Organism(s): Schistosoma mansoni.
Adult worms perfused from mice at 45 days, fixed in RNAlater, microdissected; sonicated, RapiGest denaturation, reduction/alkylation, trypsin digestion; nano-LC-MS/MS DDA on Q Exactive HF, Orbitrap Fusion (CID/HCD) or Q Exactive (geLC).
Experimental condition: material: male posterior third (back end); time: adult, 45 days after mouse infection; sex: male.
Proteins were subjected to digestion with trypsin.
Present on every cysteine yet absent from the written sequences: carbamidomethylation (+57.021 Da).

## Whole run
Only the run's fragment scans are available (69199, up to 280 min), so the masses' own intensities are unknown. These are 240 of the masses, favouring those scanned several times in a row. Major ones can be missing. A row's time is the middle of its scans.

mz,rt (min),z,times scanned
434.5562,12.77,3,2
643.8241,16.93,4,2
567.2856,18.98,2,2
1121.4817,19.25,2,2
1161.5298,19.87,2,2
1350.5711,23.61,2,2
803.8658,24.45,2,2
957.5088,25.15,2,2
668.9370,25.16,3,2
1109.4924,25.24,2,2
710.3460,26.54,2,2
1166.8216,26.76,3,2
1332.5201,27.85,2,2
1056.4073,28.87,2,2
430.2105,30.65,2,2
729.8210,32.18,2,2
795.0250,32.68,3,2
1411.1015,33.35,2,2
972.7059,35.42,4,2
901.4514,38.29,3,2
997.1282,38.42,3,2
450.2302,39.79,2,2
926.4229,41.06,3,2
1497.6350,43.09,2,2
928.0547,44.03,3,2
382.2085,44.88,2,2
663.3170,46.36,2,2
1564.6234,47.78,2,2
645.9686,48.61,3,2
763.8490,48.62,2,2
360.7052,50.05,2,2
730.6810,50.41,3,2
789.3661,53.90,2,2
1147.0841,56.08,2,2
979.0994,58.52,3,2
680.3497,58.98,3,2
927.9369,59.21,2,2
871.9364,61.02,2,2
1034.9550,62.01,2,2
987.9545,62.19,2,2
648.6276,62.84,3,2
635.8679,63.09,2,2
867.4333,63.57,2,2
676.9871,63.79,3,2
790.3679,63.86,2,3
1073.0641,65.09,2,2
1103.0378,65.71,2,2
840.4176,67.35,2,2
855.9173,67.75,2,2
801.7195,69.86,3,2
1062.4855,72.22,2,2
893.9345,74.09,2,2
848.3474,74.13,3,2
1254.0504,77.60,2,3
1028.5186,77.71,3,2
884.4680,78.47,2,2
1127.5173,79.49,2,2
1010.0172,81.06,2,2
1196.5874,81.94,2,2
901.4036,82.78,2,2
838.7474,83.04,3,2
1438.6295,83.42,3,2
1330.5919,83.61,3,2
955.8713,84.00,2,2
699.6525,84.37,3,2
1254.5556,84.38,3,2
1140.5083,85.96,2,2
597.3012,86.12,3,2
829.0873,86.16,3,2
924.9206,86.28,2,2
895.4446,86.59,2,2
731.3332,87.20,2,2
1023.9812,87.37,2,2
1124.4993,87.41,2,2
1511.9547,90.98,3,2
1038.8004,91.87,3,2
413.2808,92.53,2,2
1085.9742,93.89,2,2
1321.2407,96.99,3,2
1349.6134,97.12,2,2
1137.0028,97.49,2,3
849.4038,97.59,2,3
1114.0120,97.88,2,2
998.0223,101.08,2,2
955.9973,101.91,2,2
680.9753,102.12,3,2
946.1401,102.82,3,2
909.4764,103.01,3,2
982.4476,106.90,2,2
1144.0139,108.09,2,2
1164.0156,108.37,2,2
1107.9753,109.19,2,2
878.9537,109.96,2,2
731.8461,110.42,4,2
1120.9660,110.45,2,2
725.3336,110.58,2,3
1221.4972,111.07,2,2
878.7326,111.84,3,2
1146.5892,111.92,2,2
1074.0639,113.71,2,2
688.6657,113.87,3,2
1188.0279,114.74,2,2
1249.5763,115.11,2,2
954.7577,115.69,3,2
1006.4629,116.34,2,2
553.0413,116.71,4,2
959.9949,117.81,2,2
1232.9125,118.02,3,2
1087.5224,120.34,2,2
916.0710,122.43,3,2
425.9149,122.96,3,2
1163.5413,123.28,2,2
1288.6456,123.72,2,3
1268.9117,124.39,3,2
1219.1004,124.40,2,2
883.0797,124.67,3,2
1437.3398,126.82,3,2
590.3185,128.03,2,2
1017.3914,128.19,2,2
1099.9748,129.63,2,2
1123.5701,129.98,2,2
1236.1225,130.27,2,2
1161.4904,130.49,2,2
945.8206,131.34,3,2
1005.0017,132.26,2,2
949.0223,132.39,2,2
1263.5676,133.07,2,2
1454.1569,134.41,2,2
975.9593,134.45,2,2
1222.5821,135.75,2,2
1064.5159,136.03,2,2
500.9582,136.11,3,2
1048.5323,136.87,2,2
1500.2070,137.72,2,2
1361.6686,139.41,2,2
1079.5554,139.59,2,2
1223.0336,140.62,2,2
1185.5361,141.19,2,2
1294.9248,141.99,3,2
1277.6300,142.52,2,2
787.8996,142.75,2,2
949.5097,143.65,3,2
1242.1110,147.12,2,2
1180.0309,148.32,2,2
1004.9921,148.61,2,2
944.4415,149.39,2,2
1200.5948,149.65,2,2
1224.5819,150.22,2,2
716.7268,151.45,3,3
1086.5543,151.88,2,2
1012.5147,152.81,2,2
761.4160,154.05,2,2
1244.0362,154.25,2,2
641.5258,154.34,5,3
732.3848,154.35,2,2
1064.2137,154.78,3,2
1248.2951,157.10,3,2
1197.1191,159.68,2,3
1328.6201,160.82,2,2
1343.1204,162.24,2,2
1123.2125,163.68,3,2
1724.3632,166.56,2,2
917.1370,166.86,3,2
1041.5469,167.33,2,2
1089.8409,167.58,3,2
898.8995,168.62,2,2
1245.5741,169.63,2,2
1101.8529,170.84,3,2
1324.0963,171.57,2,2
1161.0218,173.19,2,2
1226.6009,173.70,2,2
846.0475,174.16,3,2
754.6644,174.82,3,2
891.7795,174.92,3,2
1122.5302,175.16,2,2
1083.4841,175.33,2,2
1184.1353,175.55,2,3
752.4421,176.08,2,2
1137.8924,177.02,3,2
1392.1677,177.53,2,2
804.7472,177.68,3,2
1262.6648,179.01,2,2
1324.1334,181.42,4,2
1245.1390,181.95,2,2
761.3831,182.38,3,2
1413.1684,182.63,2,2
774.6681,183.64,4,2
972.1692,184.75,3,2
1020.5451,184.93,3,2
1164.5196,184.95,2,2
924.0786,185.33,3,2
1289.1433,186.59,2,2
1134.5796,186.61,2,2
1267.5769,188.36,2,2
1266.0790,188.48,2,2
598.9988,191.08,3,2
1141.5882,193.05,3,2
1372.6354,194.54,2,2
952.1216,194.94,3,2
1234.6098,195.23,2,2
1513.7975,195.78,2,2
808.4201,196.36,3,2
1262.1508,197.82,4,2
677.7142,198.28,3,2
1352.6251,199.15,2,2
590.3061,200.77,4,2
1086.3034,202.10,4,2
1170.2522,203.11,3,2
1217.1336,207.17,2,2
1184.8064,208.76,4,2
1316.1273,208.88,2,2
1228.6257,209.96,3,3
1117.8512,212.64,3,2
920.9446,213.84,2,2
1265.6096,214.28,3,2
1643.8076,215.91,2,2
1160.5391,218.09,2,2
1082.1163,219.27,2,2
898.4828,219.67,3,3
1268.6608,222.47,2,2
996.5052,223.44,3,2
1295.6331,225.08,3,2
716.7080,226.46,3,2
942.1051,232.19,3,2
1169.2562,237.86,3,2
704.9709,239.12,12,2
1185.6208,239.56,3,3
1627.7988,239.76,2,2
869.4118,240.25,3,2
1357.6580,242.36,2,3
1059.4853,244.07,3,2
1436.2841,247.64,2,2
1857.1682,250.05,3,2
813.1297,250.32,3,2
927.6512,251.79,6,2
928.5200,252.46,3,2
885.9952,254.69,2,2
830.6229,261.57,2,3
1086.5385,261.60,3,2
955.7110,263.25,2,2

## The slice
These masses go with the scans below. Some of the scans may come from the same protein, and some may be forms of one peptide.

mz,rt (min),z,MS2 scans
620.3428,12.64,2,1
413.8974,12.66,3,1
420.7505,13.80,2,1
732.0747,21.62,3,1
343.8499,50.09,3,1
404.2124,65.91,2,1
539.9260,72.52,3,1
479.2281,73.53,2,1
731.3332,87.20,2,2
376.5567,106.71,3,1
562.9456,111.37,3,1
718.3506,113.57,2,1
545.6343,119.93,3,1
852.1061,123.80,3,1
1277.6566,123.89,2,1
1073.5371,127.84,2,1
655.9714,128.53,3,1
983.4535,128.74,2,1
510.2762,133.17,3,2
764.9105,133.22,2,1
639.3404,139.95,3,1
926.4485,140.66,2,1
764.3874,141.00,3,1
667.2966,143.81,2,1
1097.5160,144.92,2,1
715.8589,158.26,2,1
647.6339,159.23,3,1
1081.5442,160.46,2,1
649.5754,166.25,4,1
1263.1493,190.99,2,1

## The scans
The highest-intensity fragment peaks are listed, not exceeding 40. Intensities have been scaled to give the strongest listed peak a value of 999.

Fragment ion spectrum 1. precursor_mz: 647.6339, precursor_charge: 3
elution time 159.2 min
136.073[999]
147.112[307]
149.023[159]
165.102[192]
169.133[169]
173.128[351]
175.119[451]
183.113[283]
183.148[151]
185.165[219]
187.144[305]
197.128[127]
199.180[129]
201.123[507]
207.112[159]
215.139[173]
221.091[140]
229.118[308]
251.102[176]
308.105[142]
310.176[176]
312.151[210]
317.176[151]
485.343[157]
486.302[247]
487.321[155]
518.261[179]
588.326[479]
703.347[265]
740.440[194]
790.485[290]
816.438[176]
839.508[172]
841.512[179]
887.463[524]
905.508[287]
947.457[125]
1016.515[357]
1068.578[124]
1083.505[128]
Putative peptide: FCLACCIEALDYLHR
Confidence: 99%
Alternative assignments: -
From: cGMP-dependent protein kinase 1 (cGK1, E7BBH9)
Peak labels:
| m/z | ion |
|---|---|
| 175.119 | y_1 |
| 308.105 | b_2 |
| 588.326 | y_4 |
| 703.347 | y_5 |
| 816.438 | y_6 |
| 887.463 | y_7 |
| 1016.515 | y_8 |

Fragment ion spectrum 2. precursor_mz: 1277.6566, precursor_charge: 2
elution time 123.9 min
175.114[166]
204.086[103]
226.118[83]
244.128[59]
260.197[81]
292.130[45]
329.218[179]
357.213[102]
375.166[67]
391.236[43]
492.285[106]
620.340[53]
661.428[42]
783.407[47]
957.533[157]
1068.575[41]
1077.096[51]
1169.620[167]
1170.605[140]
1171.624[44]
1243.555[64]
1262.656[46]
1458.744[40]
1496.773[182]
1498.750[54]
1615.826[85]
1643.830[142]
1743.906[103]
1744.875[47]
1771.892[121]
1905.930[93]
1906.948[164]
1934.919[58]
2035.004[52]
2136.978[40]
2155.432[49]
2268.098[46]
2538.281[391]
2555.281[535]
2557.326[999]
Putative peptide: VSGIIETTRPDNVNFQYQTMIK
Confidence: 99%
Alternative assignments: -
From: 26S proteasome non-ATPase regulatory subunit 6 (G4VGE8)
Peak labels:
| m/z | ion |
|---|---|
| 226.118 | b_3-H2O |
| 244.128 | b_3 |
| 260.197 | y_2 |
| 329.218 | a_4 |
| 357.213 | b_4 |
| 391.236 | y_3 |
| 492.285 | y_4 |
| 620.340 | y_5 |
| 783.407 | y_6 |
| 957.533 | b_9 |
| 1169.620 | b_11 |
| 1496.773 | b_14 |
| 1643.830 | b_15 |
| 1743.906 | a_16 |
| 1771.892 | b_16 |

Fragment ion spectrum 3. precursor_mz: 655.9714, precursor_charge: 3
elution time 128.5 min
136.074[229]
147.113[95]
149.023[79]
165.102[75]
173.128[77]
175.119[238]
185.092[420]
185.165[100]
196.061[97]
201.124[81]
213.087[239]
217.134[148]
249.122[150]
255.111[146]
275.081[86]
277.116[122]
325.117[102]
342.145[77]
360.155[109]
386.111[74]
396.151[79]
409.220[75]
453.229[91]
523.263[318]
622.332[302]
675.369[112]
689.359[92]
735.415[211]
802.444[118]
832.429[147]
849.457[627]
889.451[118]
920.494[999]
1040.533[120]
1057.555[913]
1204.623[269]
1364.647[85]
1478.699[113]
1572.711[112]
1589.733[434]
Putative peptide: DPFQNCFHANLVNSFR
Confidence: 99%
Alternative assignments: -
From: Voltage-dependent anion-selective channel protein 1 (G4VN15)
Peak labels:
| m/z | ion |
|---|---|
| 175.119 | y_1 |
| 185.092 | a_2 |
| 213.087 | b_2 |
| 275.081 | int(NC) |
| 342.145 | b_3-H2O |
| 360.155 | b_3 |
| 409.220 | y_3 |
| 523.263 | y_4 |
| 622.332 | y_5 |
| 735.415 | y_6 |
| 832.429 | y_7-NH3 |
| 849.457 | y_7 |
| 920.494 | y_8 |
| 1040.533 | y_9-NH3 |
| 1057.555 | y_9 |
| 1204.623 | y_10 |
| 1364.647 | y_11 |
| 1478.699 | y_12 |
| 1589.733 | y_13-NH3 |

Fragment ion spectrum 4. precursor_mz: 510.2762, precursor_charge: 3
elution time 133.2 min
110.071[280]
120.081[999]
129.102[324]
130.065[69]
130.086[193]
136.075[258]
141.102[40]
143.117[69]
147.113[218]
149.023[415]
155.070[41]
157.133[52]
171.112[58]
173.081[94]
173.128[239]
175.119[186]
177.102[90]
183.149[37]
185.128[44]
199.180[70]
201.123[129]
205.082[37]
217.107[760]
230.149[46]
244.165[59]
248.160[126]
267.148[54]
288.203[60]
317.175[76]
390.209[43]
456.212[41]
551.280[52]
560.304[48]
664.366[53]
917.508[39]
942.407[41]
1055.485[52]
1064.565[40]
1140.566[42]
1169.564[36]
Putative peptide: IGFFFGDRDLITK
Confidence: 99%
Alternative assignments: -
From: 26S proteasome non-ATPase regulatory subunit 6 (G4VGE8)
Peak labels:
| m/z | ion |
|---|---|
| 120.081 | imm. F |
| 129.102 | y_1-H2O |
| 130.086 | y_1-NH3 |
| 143.117 | a_2 |
| 147.113 | y_1 |
| 171.112 | b_2 |
| 230.149 | y_2-H2O |
| 248.160 | y_2 |
| 917.508 | y_8 |
| 1055.485 | b_9 |
| 1064.565 | y_9 |

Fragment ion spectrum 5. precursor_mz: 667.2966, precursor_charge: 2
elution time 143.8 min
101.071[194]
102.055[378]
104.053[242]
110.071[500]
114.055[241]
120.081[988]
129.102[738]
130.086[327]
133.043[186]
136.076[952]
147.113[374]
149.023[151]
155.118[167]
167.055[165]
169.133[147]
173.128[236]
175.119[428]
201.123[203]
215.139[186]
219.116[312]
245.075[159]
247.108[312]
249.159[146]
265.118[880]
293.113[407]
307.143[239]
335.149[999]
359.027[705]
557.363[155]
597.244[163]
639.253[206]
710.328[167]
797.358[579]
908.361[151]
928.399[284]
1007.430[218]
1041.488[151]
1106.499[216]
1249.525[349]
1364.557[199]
Putative peptide: EYLMSLFDCR
Confidence: 99%
Alternative assignments: -
From: 26S proteasome non-ATPase regulatory subunit 6 (G4VGE8)
Peak labels:
| m/z | ion |
|---|---|
| 102.055 | a_1 |
| 104.053 | imm. M |
| 120.081 | imm. F |
| 133.043 | imm. C(cam) |
| 136.076 | imm. Y |
| 173.128 | int(SL-CO) |
| 175.119 | y_1 |
| 201.123 | int(SL) |
| 265.118 | a_2 |
| 293.113 | b_2 |
| 335.149 | y_2 |
| 597.244 | y_4 |
| 710.328 | y_5 |
| 797.358 | y_6 |
| 928.399 | y_7 |
| 1041.488 | y_8 |

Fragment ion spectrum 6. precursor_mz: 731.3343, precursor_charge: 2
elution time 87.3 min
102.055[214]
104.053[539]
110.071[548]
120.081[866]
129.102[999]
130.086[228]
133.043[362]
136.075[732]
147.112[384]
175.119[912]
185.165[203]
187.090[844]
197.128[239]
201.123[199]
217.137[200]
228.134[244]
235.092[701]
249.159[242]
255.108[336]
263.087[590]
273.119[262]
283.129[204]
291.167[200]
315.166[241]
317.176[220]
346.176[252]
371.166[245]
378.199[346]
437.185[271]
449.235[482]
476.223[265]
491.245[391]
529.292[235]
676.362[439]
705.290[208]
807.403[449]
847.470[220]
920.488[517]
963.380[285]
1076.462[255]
Putative peptide: ANSLIEEGGDWDR
Confidence: 99%
Alternative assignments: -
From: 26S proteasome non-ATPase regulatory subunit 6 (G4VGE8)
Peak labels:
| m/z | ion |
|---|---|
| 102.055 | imm. E |
| 175.119 | y_1 |
| 255.108 | b_3-H2O |
| 273.119 | b_3 |
| 476.223 | y_3 |
| 705.290 | y_6 |
| 963.380 | y_8 |
| 1076.462 | y_9 |

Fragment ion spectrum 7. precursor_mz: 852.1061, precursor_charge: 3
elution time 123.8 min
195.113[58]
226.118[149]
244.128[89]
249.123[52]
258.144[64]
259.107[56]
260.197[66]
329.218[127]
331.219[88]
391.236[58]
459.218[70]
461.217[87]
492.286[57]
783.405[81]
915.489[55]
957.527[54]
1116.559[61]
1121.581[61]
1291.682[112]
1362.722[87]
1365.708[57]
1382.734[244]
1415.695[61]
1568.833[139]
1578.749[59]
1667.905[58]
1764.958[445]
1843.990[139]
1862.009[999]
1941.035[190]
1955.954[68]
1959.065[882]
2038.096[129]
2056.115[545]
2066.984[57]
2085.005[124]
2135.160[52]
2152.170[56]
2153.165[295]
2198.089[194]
The same neutral mass as scan 2, in a different charge state and at about the same time. Shared peaks include that scan's b_3, b_9, y_2, y_3, y_4 and y_6.
Putative peptide: VSGIIETTRPDNVNFQYQTMIK
Confidence: 90%
Alternative assignments: -
From: 26S proteasome non-ATPase regulatory subunit 6 (G4VGE8)
Peak labels:
| m/z | ion |
|---|---|
| 226.118 | b_3-H2O |
| 244.128 | b_3 |
| 258.144 | int(SGI) |
| 260.197 | y_2 |
| 391.236 | y_3 |
| 492.286 | y_4 |
| 783.405 | y_6 |
| 957.527 | b_9 |
| 1365.708 | b_13-NH3 |
| 1382.734 | b_13 |
| 1955.954 | y_16 |
| 2066.984 | y_17-H2O |
| 2085.005 | y_17 |
| 2198.089 | y_18 |

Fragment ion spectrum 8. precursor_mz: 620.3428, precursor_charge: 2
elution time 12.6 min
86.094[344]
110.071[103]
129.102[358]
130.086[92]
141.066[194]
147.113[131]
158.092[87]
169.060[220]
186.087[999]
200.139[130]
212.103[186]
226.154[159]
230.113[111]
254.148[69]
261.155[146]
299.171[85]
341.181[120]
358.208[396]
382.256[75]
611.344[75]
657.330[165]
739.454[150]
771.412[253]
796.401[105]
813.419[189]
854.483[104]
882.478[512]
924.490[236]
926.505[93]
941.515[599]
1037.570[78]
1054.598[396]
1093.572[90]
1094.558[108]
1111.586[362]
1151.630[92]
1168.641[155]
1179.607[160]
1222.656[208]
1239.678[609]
Putative peptide: ANISDRPKPNK
Confidence: 99%
Alternative assignments: -
From: Voltage-dependent anion-selective channel protein 1 (G4VN15)
Peak labels:
| m/z | ion |
|---|---|
| 129.102 | y_1-H2O |
| 130.086 | y_1-NH3 |
| 147.113 | y_1 |
| 158.092 | a_2 |
| 169.060 | b_2-NH3 |
| 186.087 | b_2 |
| 212.103 | int(PN) |
| 226.154 | int(PK) |
| 261.155 | y_2 |
| 299.171 | b_3 |
| 341.181 | y_3-NH3 |
| 358.208 | y_3 |
| 382.256 | int(RPK) |
| 657.330 | b_6 |
| 739.454 | y_6 |
| 854.483 | y_7 |
| 882.478 | b_8 |
| 924.490 | y_8-NH3 |
| 941.515 | y_8 |
| 1037.570 | y_9-NH3 |
| 1054.598 | y_9 |
| 1093.572 | b_10 |
| 1168.641 | y_10 |
| 1239.678 | prec |

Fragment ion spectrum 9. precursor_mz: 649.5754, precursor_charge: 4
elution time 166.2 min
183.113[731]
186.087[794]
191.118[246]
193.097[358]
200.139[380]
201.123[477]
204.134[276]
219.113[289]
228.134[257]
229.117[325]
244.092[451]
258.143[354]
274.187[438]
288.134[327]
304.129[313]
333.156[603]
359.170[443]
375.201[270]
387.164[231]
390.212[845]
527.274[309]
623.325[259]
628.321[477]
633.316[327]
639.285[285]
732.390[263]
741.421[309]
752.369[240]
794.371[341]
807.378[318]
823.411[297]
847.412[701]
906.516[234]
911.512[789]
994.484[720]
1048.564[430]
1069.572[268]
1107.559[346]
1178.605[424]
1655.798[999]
Putative peptide: ANFAVGYTVQDFSFHGLITHWGK
Confidence: 90%
Alternative assignments: -
From: Voltage-dependent anion-selective channel protein 1 (G4VN15)
Peak labels:
| m/z | ion |
|---|---|
| 183.113 | int(TV-H2O) |
| 186.087 | b_2 |
| 191.118 | int(FA-CO) |
| 200.139 | int(VQ-CO) |
| 201.123 | int(TV) |
| 204.134 | y_2 |
| 219.113 | int(FA) |
| 228.134 | int(VQ) |
| 244.092 | int(QD) |
| 333.156 | b_3 |
| 375.201 | int(FAVG) |
| 387.164 | b_4-NH3 |
| 390.212 | y_3 |
| 527.274 | y_4 |
| 628.321 | y_5 |
| 911.512 | y_8 |
| 1048.564 | y_9 |
| 1178.605 | y_10-NH3 |
| 1655.798 | y_14-NH3 |

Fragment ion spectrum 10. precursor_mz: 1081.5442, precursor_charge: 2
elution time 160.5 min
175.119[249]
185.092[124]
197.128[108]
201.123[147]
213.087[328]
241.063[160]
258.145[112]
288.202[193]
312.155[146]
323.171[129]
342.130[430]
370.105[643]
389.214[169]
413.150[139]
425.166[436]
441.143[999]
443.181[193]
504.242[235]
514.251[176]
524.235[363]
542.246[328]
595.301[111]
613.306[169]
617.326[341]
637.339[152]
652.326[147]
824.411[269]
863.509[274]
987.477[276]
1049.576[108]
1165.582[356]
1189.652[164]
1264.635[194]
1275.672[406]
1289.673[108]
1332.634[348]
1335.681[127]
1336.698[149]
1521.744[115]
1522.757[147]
Putative peptide: VPDETVWAVGSQYILDNQK
Confidence: 99%
Alternative assignments: -
From: Voltage-dependent anion-selective channel protein 1 (G4VN15)
Peak labels:
| m/z | ion |
|---|---|
| 197.128 | b_2 |
| 258.145 | y_2-NH3 |
| 312.155 | b_3 |
| 342.130 | int(PDE) |
| 389.214 | y_3 |
| 443.181 | int(PDET) |
| 504.242 | y_4 |
| 514.251 | a_5 |
| 524.235 | b_5-H2O |
| 542.246 | b_5 |
| 617.326 | y_5 |
| 1165.582 | y_10 |
| 1335.681 | y_12 |

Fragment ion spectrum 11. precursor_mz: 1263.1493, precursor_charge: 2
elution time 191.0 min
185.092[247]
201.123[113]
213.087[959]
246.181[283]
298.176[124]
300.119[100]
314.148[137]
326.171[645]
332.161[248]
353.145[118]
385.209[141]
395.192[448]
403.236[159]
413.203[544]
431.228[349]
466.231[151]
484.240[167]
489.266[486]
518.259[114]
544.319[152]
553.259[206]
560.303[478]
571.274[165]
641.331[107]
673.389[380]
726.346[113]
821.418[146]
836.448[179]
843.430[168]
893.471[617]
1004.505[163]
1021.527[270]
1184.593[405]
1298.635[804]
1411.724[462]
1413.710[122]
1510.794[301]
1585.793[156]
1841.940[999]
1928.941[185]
Putative peptide: SAIPDLSPSFVINYQGYLAGADVK
Confidence: 95%
Alternative assignments: -
From: Voltage-dependent anion-selective channel protein 1 (G4VN15)
Peak labels:
| m/z | ion |
|---|---|
| 185.092 | int(SP) |
| 201.123 | int(LS) |
| 213.087 | int(PD) |
| 246.181 | y_2 |
| 298.176 | int(LSP) |
| 314.148 | int(PSF-H2O) |
| 326.171 | int(IPD) |
| 332.161 | int(PSF) |
| 385.209 | int(LSPS) |
| 413.203 | int(PDLS) |
| 431.228 | int(PSFV) |
| 466.231 | b_5-H2O |
| 484.240 | b_5 |
| 489.266 | y_5 |
| 560.303 | y_6 |
| 673.389 | y_7 |
| 836.448 | y_8 |
| 893.471 | y_9 |
| 1004.505 | y_10-NH3 |
| 1021.527 | y_10 |
| 1184.593 | y_11 |
| 1298.635 | y_12 |
| 1411.724 | y_13 |
| 1510.794 | y_14 |
| 1841.940 | y_17 |

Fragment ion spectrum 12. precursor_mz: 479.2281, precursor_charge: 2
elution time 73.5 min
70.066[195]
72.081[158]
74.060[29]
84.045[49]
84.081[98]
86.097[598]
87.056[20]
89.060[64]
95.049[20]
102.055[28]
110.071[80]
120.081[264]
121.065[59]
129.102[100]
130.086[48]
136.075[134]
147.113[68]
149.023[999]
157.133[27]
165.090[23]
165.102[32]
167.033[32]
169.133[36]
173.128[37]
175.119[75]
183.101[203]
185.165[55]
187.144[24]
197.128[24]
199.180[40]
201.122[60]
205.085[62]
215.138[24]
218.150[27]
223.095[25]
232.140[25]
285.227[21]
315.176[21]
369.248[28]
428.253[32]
Putative peptide: LCDFGFAK
Confidence: 85%
Alternative assignments: ICDFGFAK, 5%
These differ only by I and L, which have the same mass.
From: cGMP-dependent protein kinase 1 (cGK1, E7BBH9)
Peak labels (first sequence):
| m/z | ion |
|---|---|
| 84.081 | imm. K-NH3 |
| 86.097 | imm. L/I |
| 120.081 | imm. F |
| 129.102 | y_1-H2O |
| 130.086 | y_1-NH3 |
| 147.113 | y_1 |
| 201.122 | y_2-NH3 |
| 218.150 | y_2 |

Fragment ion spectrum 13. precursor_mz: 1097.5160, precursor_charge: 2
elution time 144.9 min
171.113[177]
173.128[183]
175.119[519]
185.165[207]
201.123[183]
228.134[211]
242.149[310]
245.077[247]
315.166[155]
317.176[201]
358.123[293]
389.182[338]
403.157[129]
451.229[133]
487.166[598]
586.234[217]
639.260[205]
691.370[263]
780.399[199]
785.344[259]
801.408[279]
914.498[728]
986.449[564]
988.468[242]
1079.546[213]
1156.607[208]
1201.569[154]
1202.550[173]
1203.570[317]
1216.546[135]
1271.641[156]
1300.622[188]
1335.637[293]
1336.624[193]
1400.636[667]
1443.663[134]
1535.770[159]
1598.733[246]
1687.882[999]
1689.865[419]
Putative peptide: no confident match

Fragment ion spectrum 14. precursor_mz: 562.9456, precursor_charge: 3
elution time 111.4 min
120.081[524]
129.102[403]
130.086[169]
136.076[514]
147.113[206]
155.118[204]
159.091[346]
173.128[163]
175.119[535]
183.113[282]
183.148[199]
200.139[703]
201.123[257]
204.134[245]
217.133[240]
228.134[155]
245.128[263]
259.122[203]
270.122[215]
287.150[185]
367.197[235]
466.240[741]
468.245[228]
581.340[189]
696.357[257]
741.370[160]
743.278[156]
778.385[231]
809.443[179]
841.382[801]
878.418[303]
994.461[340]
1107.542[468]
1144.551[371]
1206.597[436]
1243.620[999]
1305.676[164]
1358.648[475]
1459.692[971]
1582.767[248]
Putative peptide: NLTDVFRPYDYQR
Confidence: 99%
Alternative assignments: -
From: Putative programmed cell death protein (A0A3Q0KMJ7)
Peak labels:
| m/z | ion |
|---|---|
| 120.081 | imm. F |
| 136.076 | imm. Y |
| 175.119 | y_1 |
| 200.139 | a_2 |
| 228.134 | b_2 |
| 466.240 | y_3 |
| 778.385 | y_12-NH3++ |
| 841.382 | y_6 |
| 1144.551 | y_8 |
| 1243.620 | y_9 |
| 1358.648 | y_10 |
| 1459.692 | y_11 |

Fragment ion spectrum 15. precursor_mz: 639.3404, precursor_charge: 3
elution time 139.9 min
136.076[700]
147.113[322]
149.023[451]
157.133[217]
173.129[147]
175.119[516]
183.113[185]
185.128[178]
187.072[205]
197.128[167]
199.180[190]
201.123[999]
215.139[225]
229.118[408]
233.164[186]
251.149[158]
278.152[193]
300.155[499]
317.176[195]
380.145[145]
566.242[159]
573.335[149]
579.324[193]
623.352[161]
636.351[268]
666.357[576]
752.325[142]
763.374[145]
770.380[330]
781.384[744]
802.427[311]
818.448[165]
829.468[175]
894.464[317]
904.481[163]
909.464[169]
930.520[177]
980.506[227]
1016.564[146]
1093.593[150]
Putative peptide: IGHLSQLCLLDSGVFTR
Confidence: 90%
Alternative assignments: -
From: Putative erythroblast macrophage protein emp (A0A3Q0KC39)
Peak labels:
| m/z | ion |
|---|---|
| 175.119 | y_1 |
| 579.324 | y_5 |
| 636.351 | b_6 |
| 666.357 | y_6 |
| 763.374 | y_7-H2O |
| 781.384 | y_7 |
| 894.464 | y_8 |
| 909.464 | b_8 |

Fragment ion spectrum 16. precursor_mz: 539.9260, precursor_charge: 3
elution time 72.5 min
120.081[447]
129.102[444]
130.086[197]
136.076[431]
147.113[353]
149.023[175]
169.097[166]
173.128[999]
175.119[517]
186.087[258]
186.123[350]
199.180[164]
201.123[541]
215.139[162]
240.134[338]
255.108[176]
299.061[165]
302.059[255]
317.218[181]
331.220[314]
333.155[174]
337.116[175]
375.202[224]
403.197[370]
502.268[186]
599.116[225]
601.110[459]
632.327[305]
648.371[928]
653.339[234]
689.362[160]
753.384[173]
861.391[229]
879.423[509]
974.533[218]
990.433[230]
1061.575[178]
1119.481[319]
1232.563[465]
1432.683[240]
Relative to scan 6, this peptide measures about 156.10 Da heavier. Shared peaks include scan 6's y_1. Moved by the same mass: that scan's y_3 to 632.327 (y_4 here), y_6 to 861.391 (y_7 here), y_8 to 1119.481 (y_9 here), y_9 to 1232.563 (y_10 here).
Putative peptide: ANSLIEEGGDWDRR
Confidence: 99%
Alternative assignments: -
From: 26S proteasome non-ATPase regulatory subunit 6 (G4VGE8)
Peak labels:
| m/z | ion |
|---|---|
| 175.119 | y_1 |
| 186.087 | b_2 |
| 255.108 | b_3-H2O |
| 331.220 | y_2 |
| 632.327 | y_4 |
| 861.391 | y_7 |
| 990.433 | y_8 |
| 1119.481 | y_9 |
| 1232.563 | y_10 |
| 1432.683 | y_12 |

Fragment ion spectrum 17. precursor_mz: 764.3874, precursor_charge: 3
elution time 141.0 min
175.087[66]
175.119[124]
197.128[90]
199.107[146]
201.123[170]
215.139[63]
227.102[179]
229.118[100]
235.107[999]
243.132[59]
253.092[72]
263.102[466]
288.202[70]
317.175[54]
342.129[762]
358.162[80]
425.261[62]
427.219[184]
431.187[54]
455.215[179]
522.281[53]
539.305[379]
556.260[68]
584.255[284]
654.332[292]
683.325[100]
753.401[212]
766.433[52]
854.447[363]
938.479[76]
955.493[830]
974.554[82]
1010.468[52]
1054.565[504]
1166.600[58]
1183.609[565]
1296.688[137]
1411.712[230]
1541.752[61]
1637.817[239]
Putative peptide: TQHDIEVSAERIRSDQHLR as its M+1 isotope
Confidence: 25%
Alternative assignments: VPDETVWAVGSQYILDN[Deamidated]QKK, 10%; something unlisted, 65%
Peak labels (first sequence):
| m/z | ion |
|---|---|
| 175.087 | b_3-H2O++ |
| 175.119 | y_1 |
| 288.202 | y_2 |
| 425.261 | y_3 |

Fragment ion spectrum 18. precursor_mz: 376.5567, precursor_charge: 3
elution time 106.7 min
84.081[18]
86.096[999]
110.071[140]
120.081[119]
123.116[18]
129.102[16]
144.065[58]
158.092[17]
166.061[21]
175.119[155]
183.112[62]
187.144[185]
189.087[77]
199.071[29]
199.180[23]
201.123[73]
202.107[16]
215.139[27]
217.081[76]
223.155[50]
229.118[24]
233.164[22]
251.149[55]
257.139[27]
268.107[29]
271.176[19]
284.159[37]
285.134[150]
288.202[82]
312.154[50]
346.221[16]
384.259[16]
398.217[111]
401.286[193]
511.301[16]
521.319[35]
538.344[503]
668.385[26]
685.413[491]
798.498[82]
Putative peptide: LDTIFHIIR
Confidence: 99%
Alternative assignments: -
From: 26S proteasome non-ATPase regulatory subunit 6 (G4VGE8)
Peak labels:
| m/z | ion |
|---|---|
| 86.096 | imm. L/I |
| 110.071 | imm. H |
| 120.081 | imm. F |
| 158.092 | y_1-NH3 |
| 175.119 | y_1 |
| 187.144 | int(TI-CO) |
| 189.087 | int(DT-CO) |
| 199.071 | int(DT-H2O) |
| 201.123 | a_2 |
| 215.139 | int(TI) |
| 217.081 | int(DT) |
| 223.155 | int(HI-CO) |
| 229.118 | b_2 |
| 251.149 | int(HI) |
| 257.139 | int(FH-CO) |
| 271.176 | y_2-NH3 |
| 285.134 | int(FH) |
| 288.202 | y_2 |
| 312.154 | b_3-H2O |
| 384.259 | y_3-NH3 |
| 398.217 | int(IFH) |
| 401.286 | y_3 |
| 511.301 | int(IFHI) |
| 521.319 | y_4-NH3 |
| 538.344 | y_4 |
| 668.385 | y_5-NH3 |
| 685.413 | y_5 |
| 798.498 | y_6 |

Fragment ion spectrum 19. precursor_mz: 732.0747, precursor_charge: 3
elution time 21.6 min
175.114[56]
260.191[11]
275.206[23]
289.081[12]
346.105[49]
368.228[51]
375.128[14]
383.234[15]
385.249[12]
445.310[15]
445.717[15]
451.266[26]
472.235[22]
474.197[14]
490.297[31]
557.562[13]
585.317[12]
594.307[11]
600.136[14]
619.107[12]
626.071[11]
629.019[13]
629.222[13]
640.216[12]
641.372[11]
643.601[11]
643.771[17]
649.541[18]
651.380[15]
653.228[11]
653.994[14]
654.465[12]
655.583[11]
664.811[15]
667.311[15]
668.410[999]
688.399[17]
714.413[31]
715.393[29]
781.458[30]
Putative peptide: VVSVFVTGAISMTHVLTYIR as its M+1 isotope
Confidence: 40%
Alternative assignments: LFQALNSRINTFTSRLNAK, 10%; something unlisted, 50%
The fragments do not clearly separate these candidates.
From: CAAX prenyl protease 2 (A0A3Q0KCT3), if the peptide is right
Peak labels (first sequence):
| m/z | ion |
|---|---|
| 385.249 | b_4 |
| 451.266 | y_3 |
| 714.413 | b_7-H2O |
| 715.393 | b_14++ |

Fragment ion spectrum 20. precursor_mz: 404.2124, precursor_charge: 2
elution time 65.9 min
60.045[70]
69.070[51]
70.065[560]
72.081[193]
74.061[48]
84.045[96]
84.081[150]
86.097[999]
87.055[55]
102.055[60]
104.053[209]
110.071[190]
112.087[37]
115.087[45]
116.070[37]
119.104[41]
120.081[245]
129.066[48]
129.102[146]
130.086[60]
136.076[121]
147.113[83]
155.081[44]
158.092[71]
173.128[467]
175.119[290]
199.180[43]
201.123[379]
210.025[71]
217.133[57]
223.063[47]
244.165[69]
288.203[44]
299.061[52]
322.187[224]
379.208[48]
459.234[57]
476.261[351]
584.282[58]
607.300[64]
Putative peptide: SLMPGFR
Confidence: 99%
Alternative assignments: -
From: 26S proteasome non-ATPase regulatory subunit 6 (G4VGE8)
Peak labels:
| m/z | ion |
|---|---|
| 60.045 | a_1 |
| 70.065 | imm. P |
| 86.097 | imm. L/I |
| 104.053 | imm. M |
| 112.087 | imm. R-NH3 |
| 120.081 | imm. F |
| 155.081 | int(PG) |
| 158.092 | y_1-NH3 |
| 173.128 | a_2 |
| 175.119 | y_1 |
| 201.123 | b_2 |
| 322.187 | y_2 |
| 379.208 | y_3 |
| 459.234 | y_4-NH3 |
| 476.261 | y_4 |
| 607.300 | y_5 |

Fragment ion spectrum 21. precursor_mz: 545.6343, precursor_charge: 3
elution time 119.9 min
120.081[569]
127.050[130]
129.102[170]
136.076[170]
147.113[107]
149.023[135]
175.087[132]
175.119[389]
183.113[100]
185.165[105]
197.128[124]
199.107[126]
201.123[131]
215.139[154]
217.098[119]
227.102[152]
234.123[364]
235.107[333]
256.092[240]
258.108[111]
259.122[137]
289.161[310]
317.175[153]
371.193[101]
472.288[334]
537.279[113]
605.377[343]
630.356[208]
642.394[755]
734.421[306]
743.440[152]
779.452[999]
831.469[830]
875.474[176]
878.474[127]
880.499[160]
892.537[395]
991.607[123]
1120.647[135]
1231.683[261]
Putative peptide: GSEIQEVLHGLPTVR
Confidence: 99%
Alternative assignments: -
From: 26S proteasome non-ATPase regulatory subunit 6 (G4VGE8)
Peak labels:
| m/z | ion |
|---|---|
| 127.050 | b_2-H2O |
| 175.119 | y_1 |
| 256.092 | b_3-H2O |
| 371.193 | int(EIQ) |
| 472.288 | y_4 |
| 642.394 | y_6 |
| 779.452 | y_7 |
| 892.537 | y_8 |
| 991.607 | y_9 |
| 1120.647 | y_10 |
| 1231.683 | y_11-NH3 |

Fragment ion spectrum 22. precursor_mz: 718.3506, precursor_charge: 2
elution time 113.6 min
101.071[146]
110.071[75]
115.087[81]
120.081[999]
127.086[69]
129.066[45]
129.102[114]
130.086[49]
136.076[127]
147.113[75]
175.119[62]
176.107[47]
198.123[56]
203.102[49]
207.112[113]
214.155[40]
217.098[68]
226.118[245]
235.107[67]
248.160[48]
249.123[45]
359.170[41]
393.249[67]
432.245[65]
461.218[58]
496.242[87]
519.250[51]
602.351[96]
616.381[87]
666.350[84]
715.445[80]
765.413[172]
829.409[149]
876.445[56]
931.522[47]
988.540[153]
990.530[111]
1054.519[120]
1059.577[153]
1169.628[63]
Putative peptide: FSFPQYGLTM[Oxidation]TK
Confidence: 99%
Alternative assignments: -
From: Voltage-dependent anion-selective channel protein 1 (G4VN15)
Peak labels:
| m/z | ion |
|---|---|
| 101.071 | imm. Q |
| 120.081 | imm. F |
| 129.102 | y_1-H2O |
| 130.086 | y_1-NH3 |
| 136.076 | imm. Y |
| 147.113 | y_1 |
| 198.123 | int(PQ-CO) |
| 207.112 | a_2 |
| 217.098 | b_2-H2O |
| 226.118 | int(PQ) |
| 235.107 | b_2 |
| 248.160 | y_2 |
| 432.245 | y_4-CH4SO |
| 461.218 | b_4-H2O |
| 496.242 | y_4 |
| 519.250 | y_9-NH3++ |
| 602.351 | y_6-CH4SO |
| 666.350 | y_6 |
| 765.413 | y_7-CH4SO |
| 829.409 | y_7 |
| 1054.519 | y_9 |

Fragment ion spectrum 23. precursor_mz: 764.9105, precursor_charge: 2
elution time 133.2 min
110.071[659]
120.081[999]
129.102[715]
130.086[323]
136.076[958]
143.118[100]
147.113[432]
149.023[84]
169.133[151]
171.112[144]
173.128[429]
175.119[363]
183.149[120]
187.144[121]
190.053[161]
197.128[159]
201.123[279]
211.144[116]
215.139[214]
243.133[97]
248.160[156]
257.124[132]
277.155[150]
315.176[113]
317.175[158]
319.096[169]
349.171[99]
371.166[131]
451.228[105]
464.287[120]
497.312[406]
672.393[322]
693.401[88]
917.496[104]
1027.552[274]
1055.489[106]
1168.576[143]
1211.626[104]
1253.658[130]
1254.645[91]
Same neutral mass as scan 4, in a different charge state and at about the same time. Recurring here: that scan's b_2, b_9, y_1, y_2 and y_8.
Putative peptide: IGFFFGDRDLITK
Confidence: 99%
Alternative assignments: -
From: 26S proteasome non-ATPase regulatory subunit 6 (G4VGE8)
Peak labels:
| m/z | ion |
|---|---|
| 120.081 | imm. F |
| 129.102 | y_1-H2O |
| 130.086 | y_1-NH3 |
| 143.118 | a_2 |
| 147.113 | y_1 |
| 171.112 | b_2 |
| 248.160 | y_2 |
| 917.496 | y_8 |
| 1055.489 | b_9 |
| 1168.576 | b_10 |
| 1211.626 | y_10 |

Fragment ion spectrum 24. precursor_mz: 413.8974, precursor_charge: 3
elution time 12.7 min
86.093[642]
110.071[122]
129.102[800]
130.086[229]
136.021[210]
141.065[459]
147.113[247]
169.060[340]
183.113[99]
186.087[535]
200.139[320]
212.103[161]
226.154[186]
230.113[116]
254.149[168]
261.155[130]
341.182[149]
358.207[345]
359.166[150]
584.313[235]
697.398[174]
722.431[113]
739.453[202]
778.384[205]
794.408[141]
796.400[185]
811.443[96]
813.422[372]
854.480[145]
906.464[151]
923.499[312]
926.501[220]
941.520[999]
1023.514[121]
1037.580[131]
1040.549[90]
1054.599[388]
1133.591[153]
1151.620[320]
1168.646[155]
Same neutral mass as scan 8, at another charge and at about the same time. The peaks in common include that scan's y_1, y_2, y_3, y_6, y_7, y_8, y_9 and y_10.
Putative peptide: ANISDRPKPNK
Confidence: 99%
Alternative assignments: -
From: Voltage-dependent anion-selective channel protein 1 (G4VN15)
Peak labels:
| m/z | ion |
|---|---|
| 129.102 | y_1-H2O |
| 130.086 | y_1-NH3 |
| 147.113 | y_1 |
| 169.060 | b_2-NH3 |
| 186.087 | b_2 |
| 212.103 | int(PN) |
| 226.154 | int(PK) |
| 261.155 | y_2 |
| 341.182 | y_3-NH3 |
| 358.207 | y_3 |
| 359.166 | int(SDR) |
| 722.431 | y_6-NH3 |
| 739.453 | y_6 |
| 854.480 | y_7 |
| 923.499 | y_8-H2O |
| 941.520 | y_8 |
| 1037.580 | y_9-NH3 |
| 1054.599 | y_9 |
| 1151.620 | y_10-NH3 |
| 1168.646 | y_10 |

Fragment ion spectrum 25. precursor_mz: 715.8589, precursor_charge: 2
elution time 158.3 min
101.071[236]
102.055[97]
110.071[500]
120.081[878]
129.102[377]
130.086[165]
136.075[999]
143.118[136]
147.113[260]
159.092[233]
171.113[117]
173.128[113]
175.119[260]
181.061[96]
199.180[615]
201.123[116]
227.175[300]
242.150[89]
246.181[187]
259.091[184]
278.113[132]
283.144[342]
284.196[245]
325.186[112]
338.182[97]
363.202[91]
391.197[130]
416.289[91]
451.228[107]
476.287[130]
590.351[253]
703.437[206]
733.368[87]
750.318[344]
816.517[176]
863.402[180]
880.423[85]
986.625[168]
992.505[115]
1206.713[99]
Putative peptide: YFQGFDWAGIVK
Confidence: 90%
Alternative assignments: -
From: cGMP-dependent protein kinase 1 (cGK1, E7BBH9)
Peak labels:
| m/z | ion |
|---|---|
| 101.071 | imm. Q |
| 120.081 | imm. F |
| 129.102 | y_1-H2O |
| 130.086 | y_1-NH3 |
| 136.075 | imm. Y |
| 147.113 | y_1 |
| 159.092 | imm. W |
| 242.150 | int(AGI) |
| 246.181 | y_2 |
| 283.144 | a_2 |
| 416.289 | y_4 |
| 992.505 | y_9 |

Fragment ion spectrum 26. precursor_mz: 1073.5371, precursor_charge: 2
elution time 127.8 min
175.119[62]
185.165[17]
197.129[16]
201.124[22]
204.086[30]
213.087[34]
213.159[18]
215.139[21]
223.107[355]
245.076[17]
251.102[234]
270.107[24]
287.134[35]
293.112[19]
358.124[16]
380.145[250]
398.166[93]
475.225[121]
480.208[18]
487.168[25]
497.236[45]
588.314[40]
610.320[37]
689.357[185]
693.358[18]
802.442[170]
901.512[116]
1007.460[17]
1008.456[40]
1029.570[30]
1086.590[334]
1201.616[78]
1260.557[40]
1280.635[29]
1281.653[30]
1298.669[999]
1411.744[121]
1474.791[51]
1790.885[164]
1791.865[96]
Putative peptide: unidentified

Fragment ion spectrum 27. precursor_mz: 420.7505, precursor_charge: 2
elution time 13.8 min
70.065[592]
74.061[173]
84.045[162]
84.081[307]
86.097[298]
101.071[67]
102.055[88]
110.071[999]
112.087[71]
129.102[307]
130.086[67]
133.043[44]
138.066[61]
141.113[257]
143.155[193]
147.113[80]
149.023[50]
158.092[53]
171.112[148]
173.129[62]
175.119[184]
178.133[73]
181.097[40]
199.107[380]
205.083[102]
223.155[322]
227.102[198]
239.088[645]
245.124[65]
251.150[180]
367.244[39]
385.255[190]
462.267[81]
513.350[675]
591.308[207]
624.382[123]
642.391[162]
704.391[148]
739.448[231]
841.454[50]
Putative peptide: TPEPLRK
Confidence: 99%
Alternative assignments: -
From: 26S proteasome non-ATPase regulatory subunit 6 (G4VGE8)
Peak labels:
| m/z | ion |
|---|---|
| 70.065 | imm. P |
| 74.061 | a_1 |
| 84.045 | imm. E-H2O |
| 84.081 | imm. K-NH3 |
| 86.097 | imm. L/I |
| 102.055 | imm. E |
| 112.087 | imm. R-NH3 |
| 129.102 | y_1-H2O |
| 130.086 | y_1-NH3 |
| 147.113 | y_1 |
| 171.112 | a_2 |
| 181.097 | b_2-H2O |
| 199.107 | b_2 |
| 367.244 | int(PLR) |
| 513.350 | y_4 |
| 624.382 | y_5-H2O |
| 642.391 | y_5 |
| 739.448 | y_6 |

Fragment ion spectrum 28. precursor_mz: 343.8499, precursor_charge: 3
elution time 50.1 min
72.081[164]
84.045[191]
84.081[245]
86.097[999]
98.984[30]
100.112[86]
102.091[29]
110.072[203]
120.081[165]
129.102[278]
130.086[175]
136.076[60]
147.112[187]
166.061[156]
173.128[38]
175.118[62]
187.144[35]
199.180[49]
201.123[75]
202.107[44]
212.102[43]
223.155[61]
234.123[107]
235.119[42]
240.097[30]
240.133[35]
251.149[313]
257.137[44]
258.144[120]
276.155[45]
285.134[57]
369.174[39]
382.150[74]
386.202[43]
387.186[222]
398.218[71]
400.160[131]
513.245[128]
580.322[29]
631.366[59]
Putative peptide: IHFDLQEK
Confidence: 99%
Alternative assignments: -
From: Voltage-dependent anion-selective channel protein 1 (G4VN15)
Peak labels:
| m/z | ion |
|---|---|
| 84.045 | imm. E-H2O |
| 84.081 | imm. K-NH3 |
| 86.097 | imm. L/I |
| 110.072 | imm. H |
| 120.081 | imm. F |
| 129.102 | y_1-H2O |
| 130.086 | y_1-NH3 |
| 147.112 | y_1 |
| 223.155 | a_2 |
| 251.149 | b_2 |
| 257.137 | int(HF-CO) |
| 258.144 | y_2-H2O |
| 276.155 | y_2 |
| 285.134 | int(HF) |
| 386.202 | y_3-H2O |
| 387.186 | y_3-NH3 |
| 398.218 | b_3 |
| 400.160 | int(HFD) |
| 513.245 | b_4 |

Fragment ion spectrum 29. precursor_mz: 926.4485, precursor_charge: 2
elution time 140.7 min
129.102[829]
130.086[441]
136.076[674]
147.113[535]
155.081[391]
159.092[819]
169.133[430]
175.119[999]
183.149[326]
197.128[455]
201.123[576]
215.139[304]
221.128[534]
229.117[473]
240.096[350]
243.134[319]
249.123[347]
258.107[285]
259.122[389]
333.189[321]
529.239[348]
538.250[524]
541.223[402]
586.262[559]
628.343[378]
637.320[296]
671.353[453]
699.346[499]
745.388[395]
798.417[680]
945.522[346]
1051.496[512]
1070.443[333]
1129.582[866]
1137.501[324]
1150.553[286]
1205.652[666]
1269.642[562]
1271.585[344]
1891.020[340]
Putative peptide: WSSNNLVDGEIVFEDK
Confidence: 90%
Alternative assignments: -
From: Voltage-dependent anion-selective channel protein 1 (G4VN15)
Peak labels:
| m/z | ion |
|---|---|
| 129.102 | y_1-H2O |
| 130.086 | y_1-NH3 |
| 147.113 | y_1 |
| 159.092 | imm. W |
| 538.250 | y_4 |
| 637.320 | y_5 |
| 1051.496 | y_9 |
| 1150.553 | y_10 |

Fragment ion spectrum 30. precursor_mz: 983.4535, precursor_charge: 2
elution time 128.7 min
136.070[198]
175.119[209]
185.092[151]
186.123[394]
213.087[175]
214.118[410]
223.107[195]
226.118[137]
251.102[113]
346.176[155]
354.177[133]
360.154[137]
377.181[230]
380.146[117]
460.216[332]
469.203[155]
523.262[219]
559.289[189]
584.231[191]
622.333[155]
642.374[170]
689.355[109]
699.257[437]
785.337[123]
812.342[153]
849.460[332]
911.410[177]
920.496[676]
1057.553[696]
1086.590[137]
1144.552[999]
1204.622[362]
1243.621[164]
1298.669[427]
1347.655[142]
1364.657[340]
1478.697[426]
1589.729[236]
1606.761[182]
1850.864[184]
Same neutral mass as scan 3, at another charge and at about the same time. Recurring here: scan 3's y_4, y_5, y_7, y_8, y_9, y_10, y_11 and y_12.
Putative peptide: DPFQNCFHANLVNSFR
Confidence: 99%
Alternative assignments: -
From: Voltage-dependent anion-selective channel protein 1 (G4VN15)
Peak labels:
| m/z | ion |
|---|---|
| 175.119 | y_1 |
| 185.092 | a_2 |
| 186.123 | int(VN-CO) |
| 213.087 | b_2 |
| 214.118 | int(VN) |
| 360.154 | b_3 |
| 523.262 | y_4 |
| 622.333 | y_5 |
| 849.460 | y_7 |
| 920.496 | y_8 |
| 1057.553 | y_9 |
| 1204.622 | y_10 |
| 1364.657 | y_11 |
| 1478.697 | y_12 |
| 1589.729 | y_13-NH3 |
| 1606.761 | y_13 |
| 1850.864 | y_15 |

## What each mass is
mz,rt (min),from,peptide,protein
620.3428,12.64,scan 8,ANISDRPKPNK,Voltage-dependent anion-selective channel protein 1 (G4VN15)
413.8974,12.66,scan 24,ANISDRPKPNK,Voltage-dependent anion-selective channel protein 1 (G4VN15)
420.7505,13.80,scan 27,TPEPLRK,26S proteasome non-ATPase regulatory subunit 6 (G4VGE8)
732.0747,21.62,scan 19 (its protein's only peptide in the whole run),VVSVFVTGAISMTHVLTYIR as its M+1 isotope (only a guess),"CAAX prenyl protease 2 (A0A3Q0KCT3), if the peptide is right (rests on one peptide)"
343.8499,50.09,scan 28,IHFDLQEK,Voltage-dependent anion-selective channel protein 1 (G4VN15)
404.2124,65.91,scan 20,SLMPGFR,26S proteasome non-ATPase regulatory subunit 6 (G4VGE8)
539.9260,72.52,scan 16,ANSLIEEGGDWDRR,26S proteasome non-ATPase regulatory subunit 6 (G4VGE8)
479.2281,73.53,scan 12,LCDFGFAK,cGK1
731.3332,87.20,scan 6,ANSLIEEGGDWDR,26S proteasome non-ATPase regulatory subunit 6 (G4VGE8)
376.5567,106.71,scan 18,LDTIFHIIR,26S proteasome non-ATPase regulatory subunit 6 (G4VGE8)
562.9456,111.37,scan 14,NLTDVFRPYDYQR,Putative programmed cell death protein (A0A3Q0KMJ7)
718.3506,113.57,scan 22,FSFPQYGLTM[Oxidation]TK,Voltage-dependent anion-selective channel protein 1 (G4VN15)
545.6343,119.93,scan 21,GSEIQEVLHGLPTVR,26S proteasome non-ATPase regulatory subunit 6 (G4VGE8)
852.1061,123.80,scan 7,VSGIIETTRPDNVNFQYQTMIK,26S proteasome non-ATPase regulatory subunit 6 (G4VGE8)
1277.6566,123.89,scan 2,VSGIIETTRPDNVNFQYQTMIK,26S proteasome non-ATPase regulatory subunit 6 (G4VGE8)
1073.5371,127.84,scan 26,unknown,-
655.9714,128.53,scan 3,DPFQNCFHANLVNSFR,Voltage-dependent anion-selective channel protein 1 (G4VN15)
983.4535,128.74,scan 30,DPFQNCFHANLVNSFR,Voltage-dependent anion-selective channel protein 1 (G4VN15)
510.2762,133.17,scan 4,IGFFFGDRDLITK,26S proteasome non-ATPase regulatory subunit 6 (G4VGE8)
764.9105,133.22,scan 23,IGFFFGDRDLITK,26S proteasome non-ATPase regulatory subunit 6 (G4VGE8)
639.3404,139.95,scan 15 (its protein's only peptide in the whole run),IGHLSQLCLLDSGVFTR,Putative erythroblast macrophage protein emp (A0A3Q0KC39) (rests on one peptide)
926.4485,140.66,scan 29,WSSNNLVDGEIVFEDK,Voltage-dependent anion-selective channel protein 1 (G4VN15)
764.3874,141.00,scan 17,TQHDIEVSAERIRSDQHLR as its M+1 isotope (only a guess),-
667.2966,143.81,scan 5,EYLMSLFDCR,26S proteasome non-ATPase regulatory subunit 6 (G4VGE8)
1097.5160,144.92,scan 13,unknown,-
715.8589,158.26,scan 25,YFQGFDWAGIVK,cGK1
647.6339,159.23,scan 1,FCLACCIEALDYLHR,cGK1
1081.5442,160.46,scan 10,VPDETVWAVGSQYILDNQK,Voltage-dependent anion-selective channel protein 1 (G4VN15)
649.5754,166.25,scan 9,ANFAVGYTVQDFSFHGLITHWGK,Voltage-dependent anion-selective channel protein 1 (G4VN15)
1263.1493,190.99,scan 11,SAIPDLSPSFVINYQGYLAGADVK,Voltage-dependent anion-selective channel protein 1 (G4VN15)

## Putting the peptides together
- Scans 1, 12 and 25: 3 peptides of cGMP-dependent protein kinase 1 (cGK1, E7BBH9). These scans cover residues 825-839, 862-869 and 982-993 of its 1034 residues.
- Scans 2, 4, 5, 6, 7, 16, 18, 20, 21, 23 and 27: 9 peptides of 26S proteasome non-ATPase regulatory subunit 6 (G4VGE8). These scans cover residues 31-37, 133-161, 166-179, 245-269 and 352-373 of its 391 residues.
- Scans 3, 8, 9, 10, 11, 22, 24, 28, 29 and 30: 8 peptides of Voltage-dependent anion-selective channel protein 1 (G4VN15). These scans cover residues 41-71, 73-88, 102-117, 131-154, 165-187 and 212-230 of its 280 residues.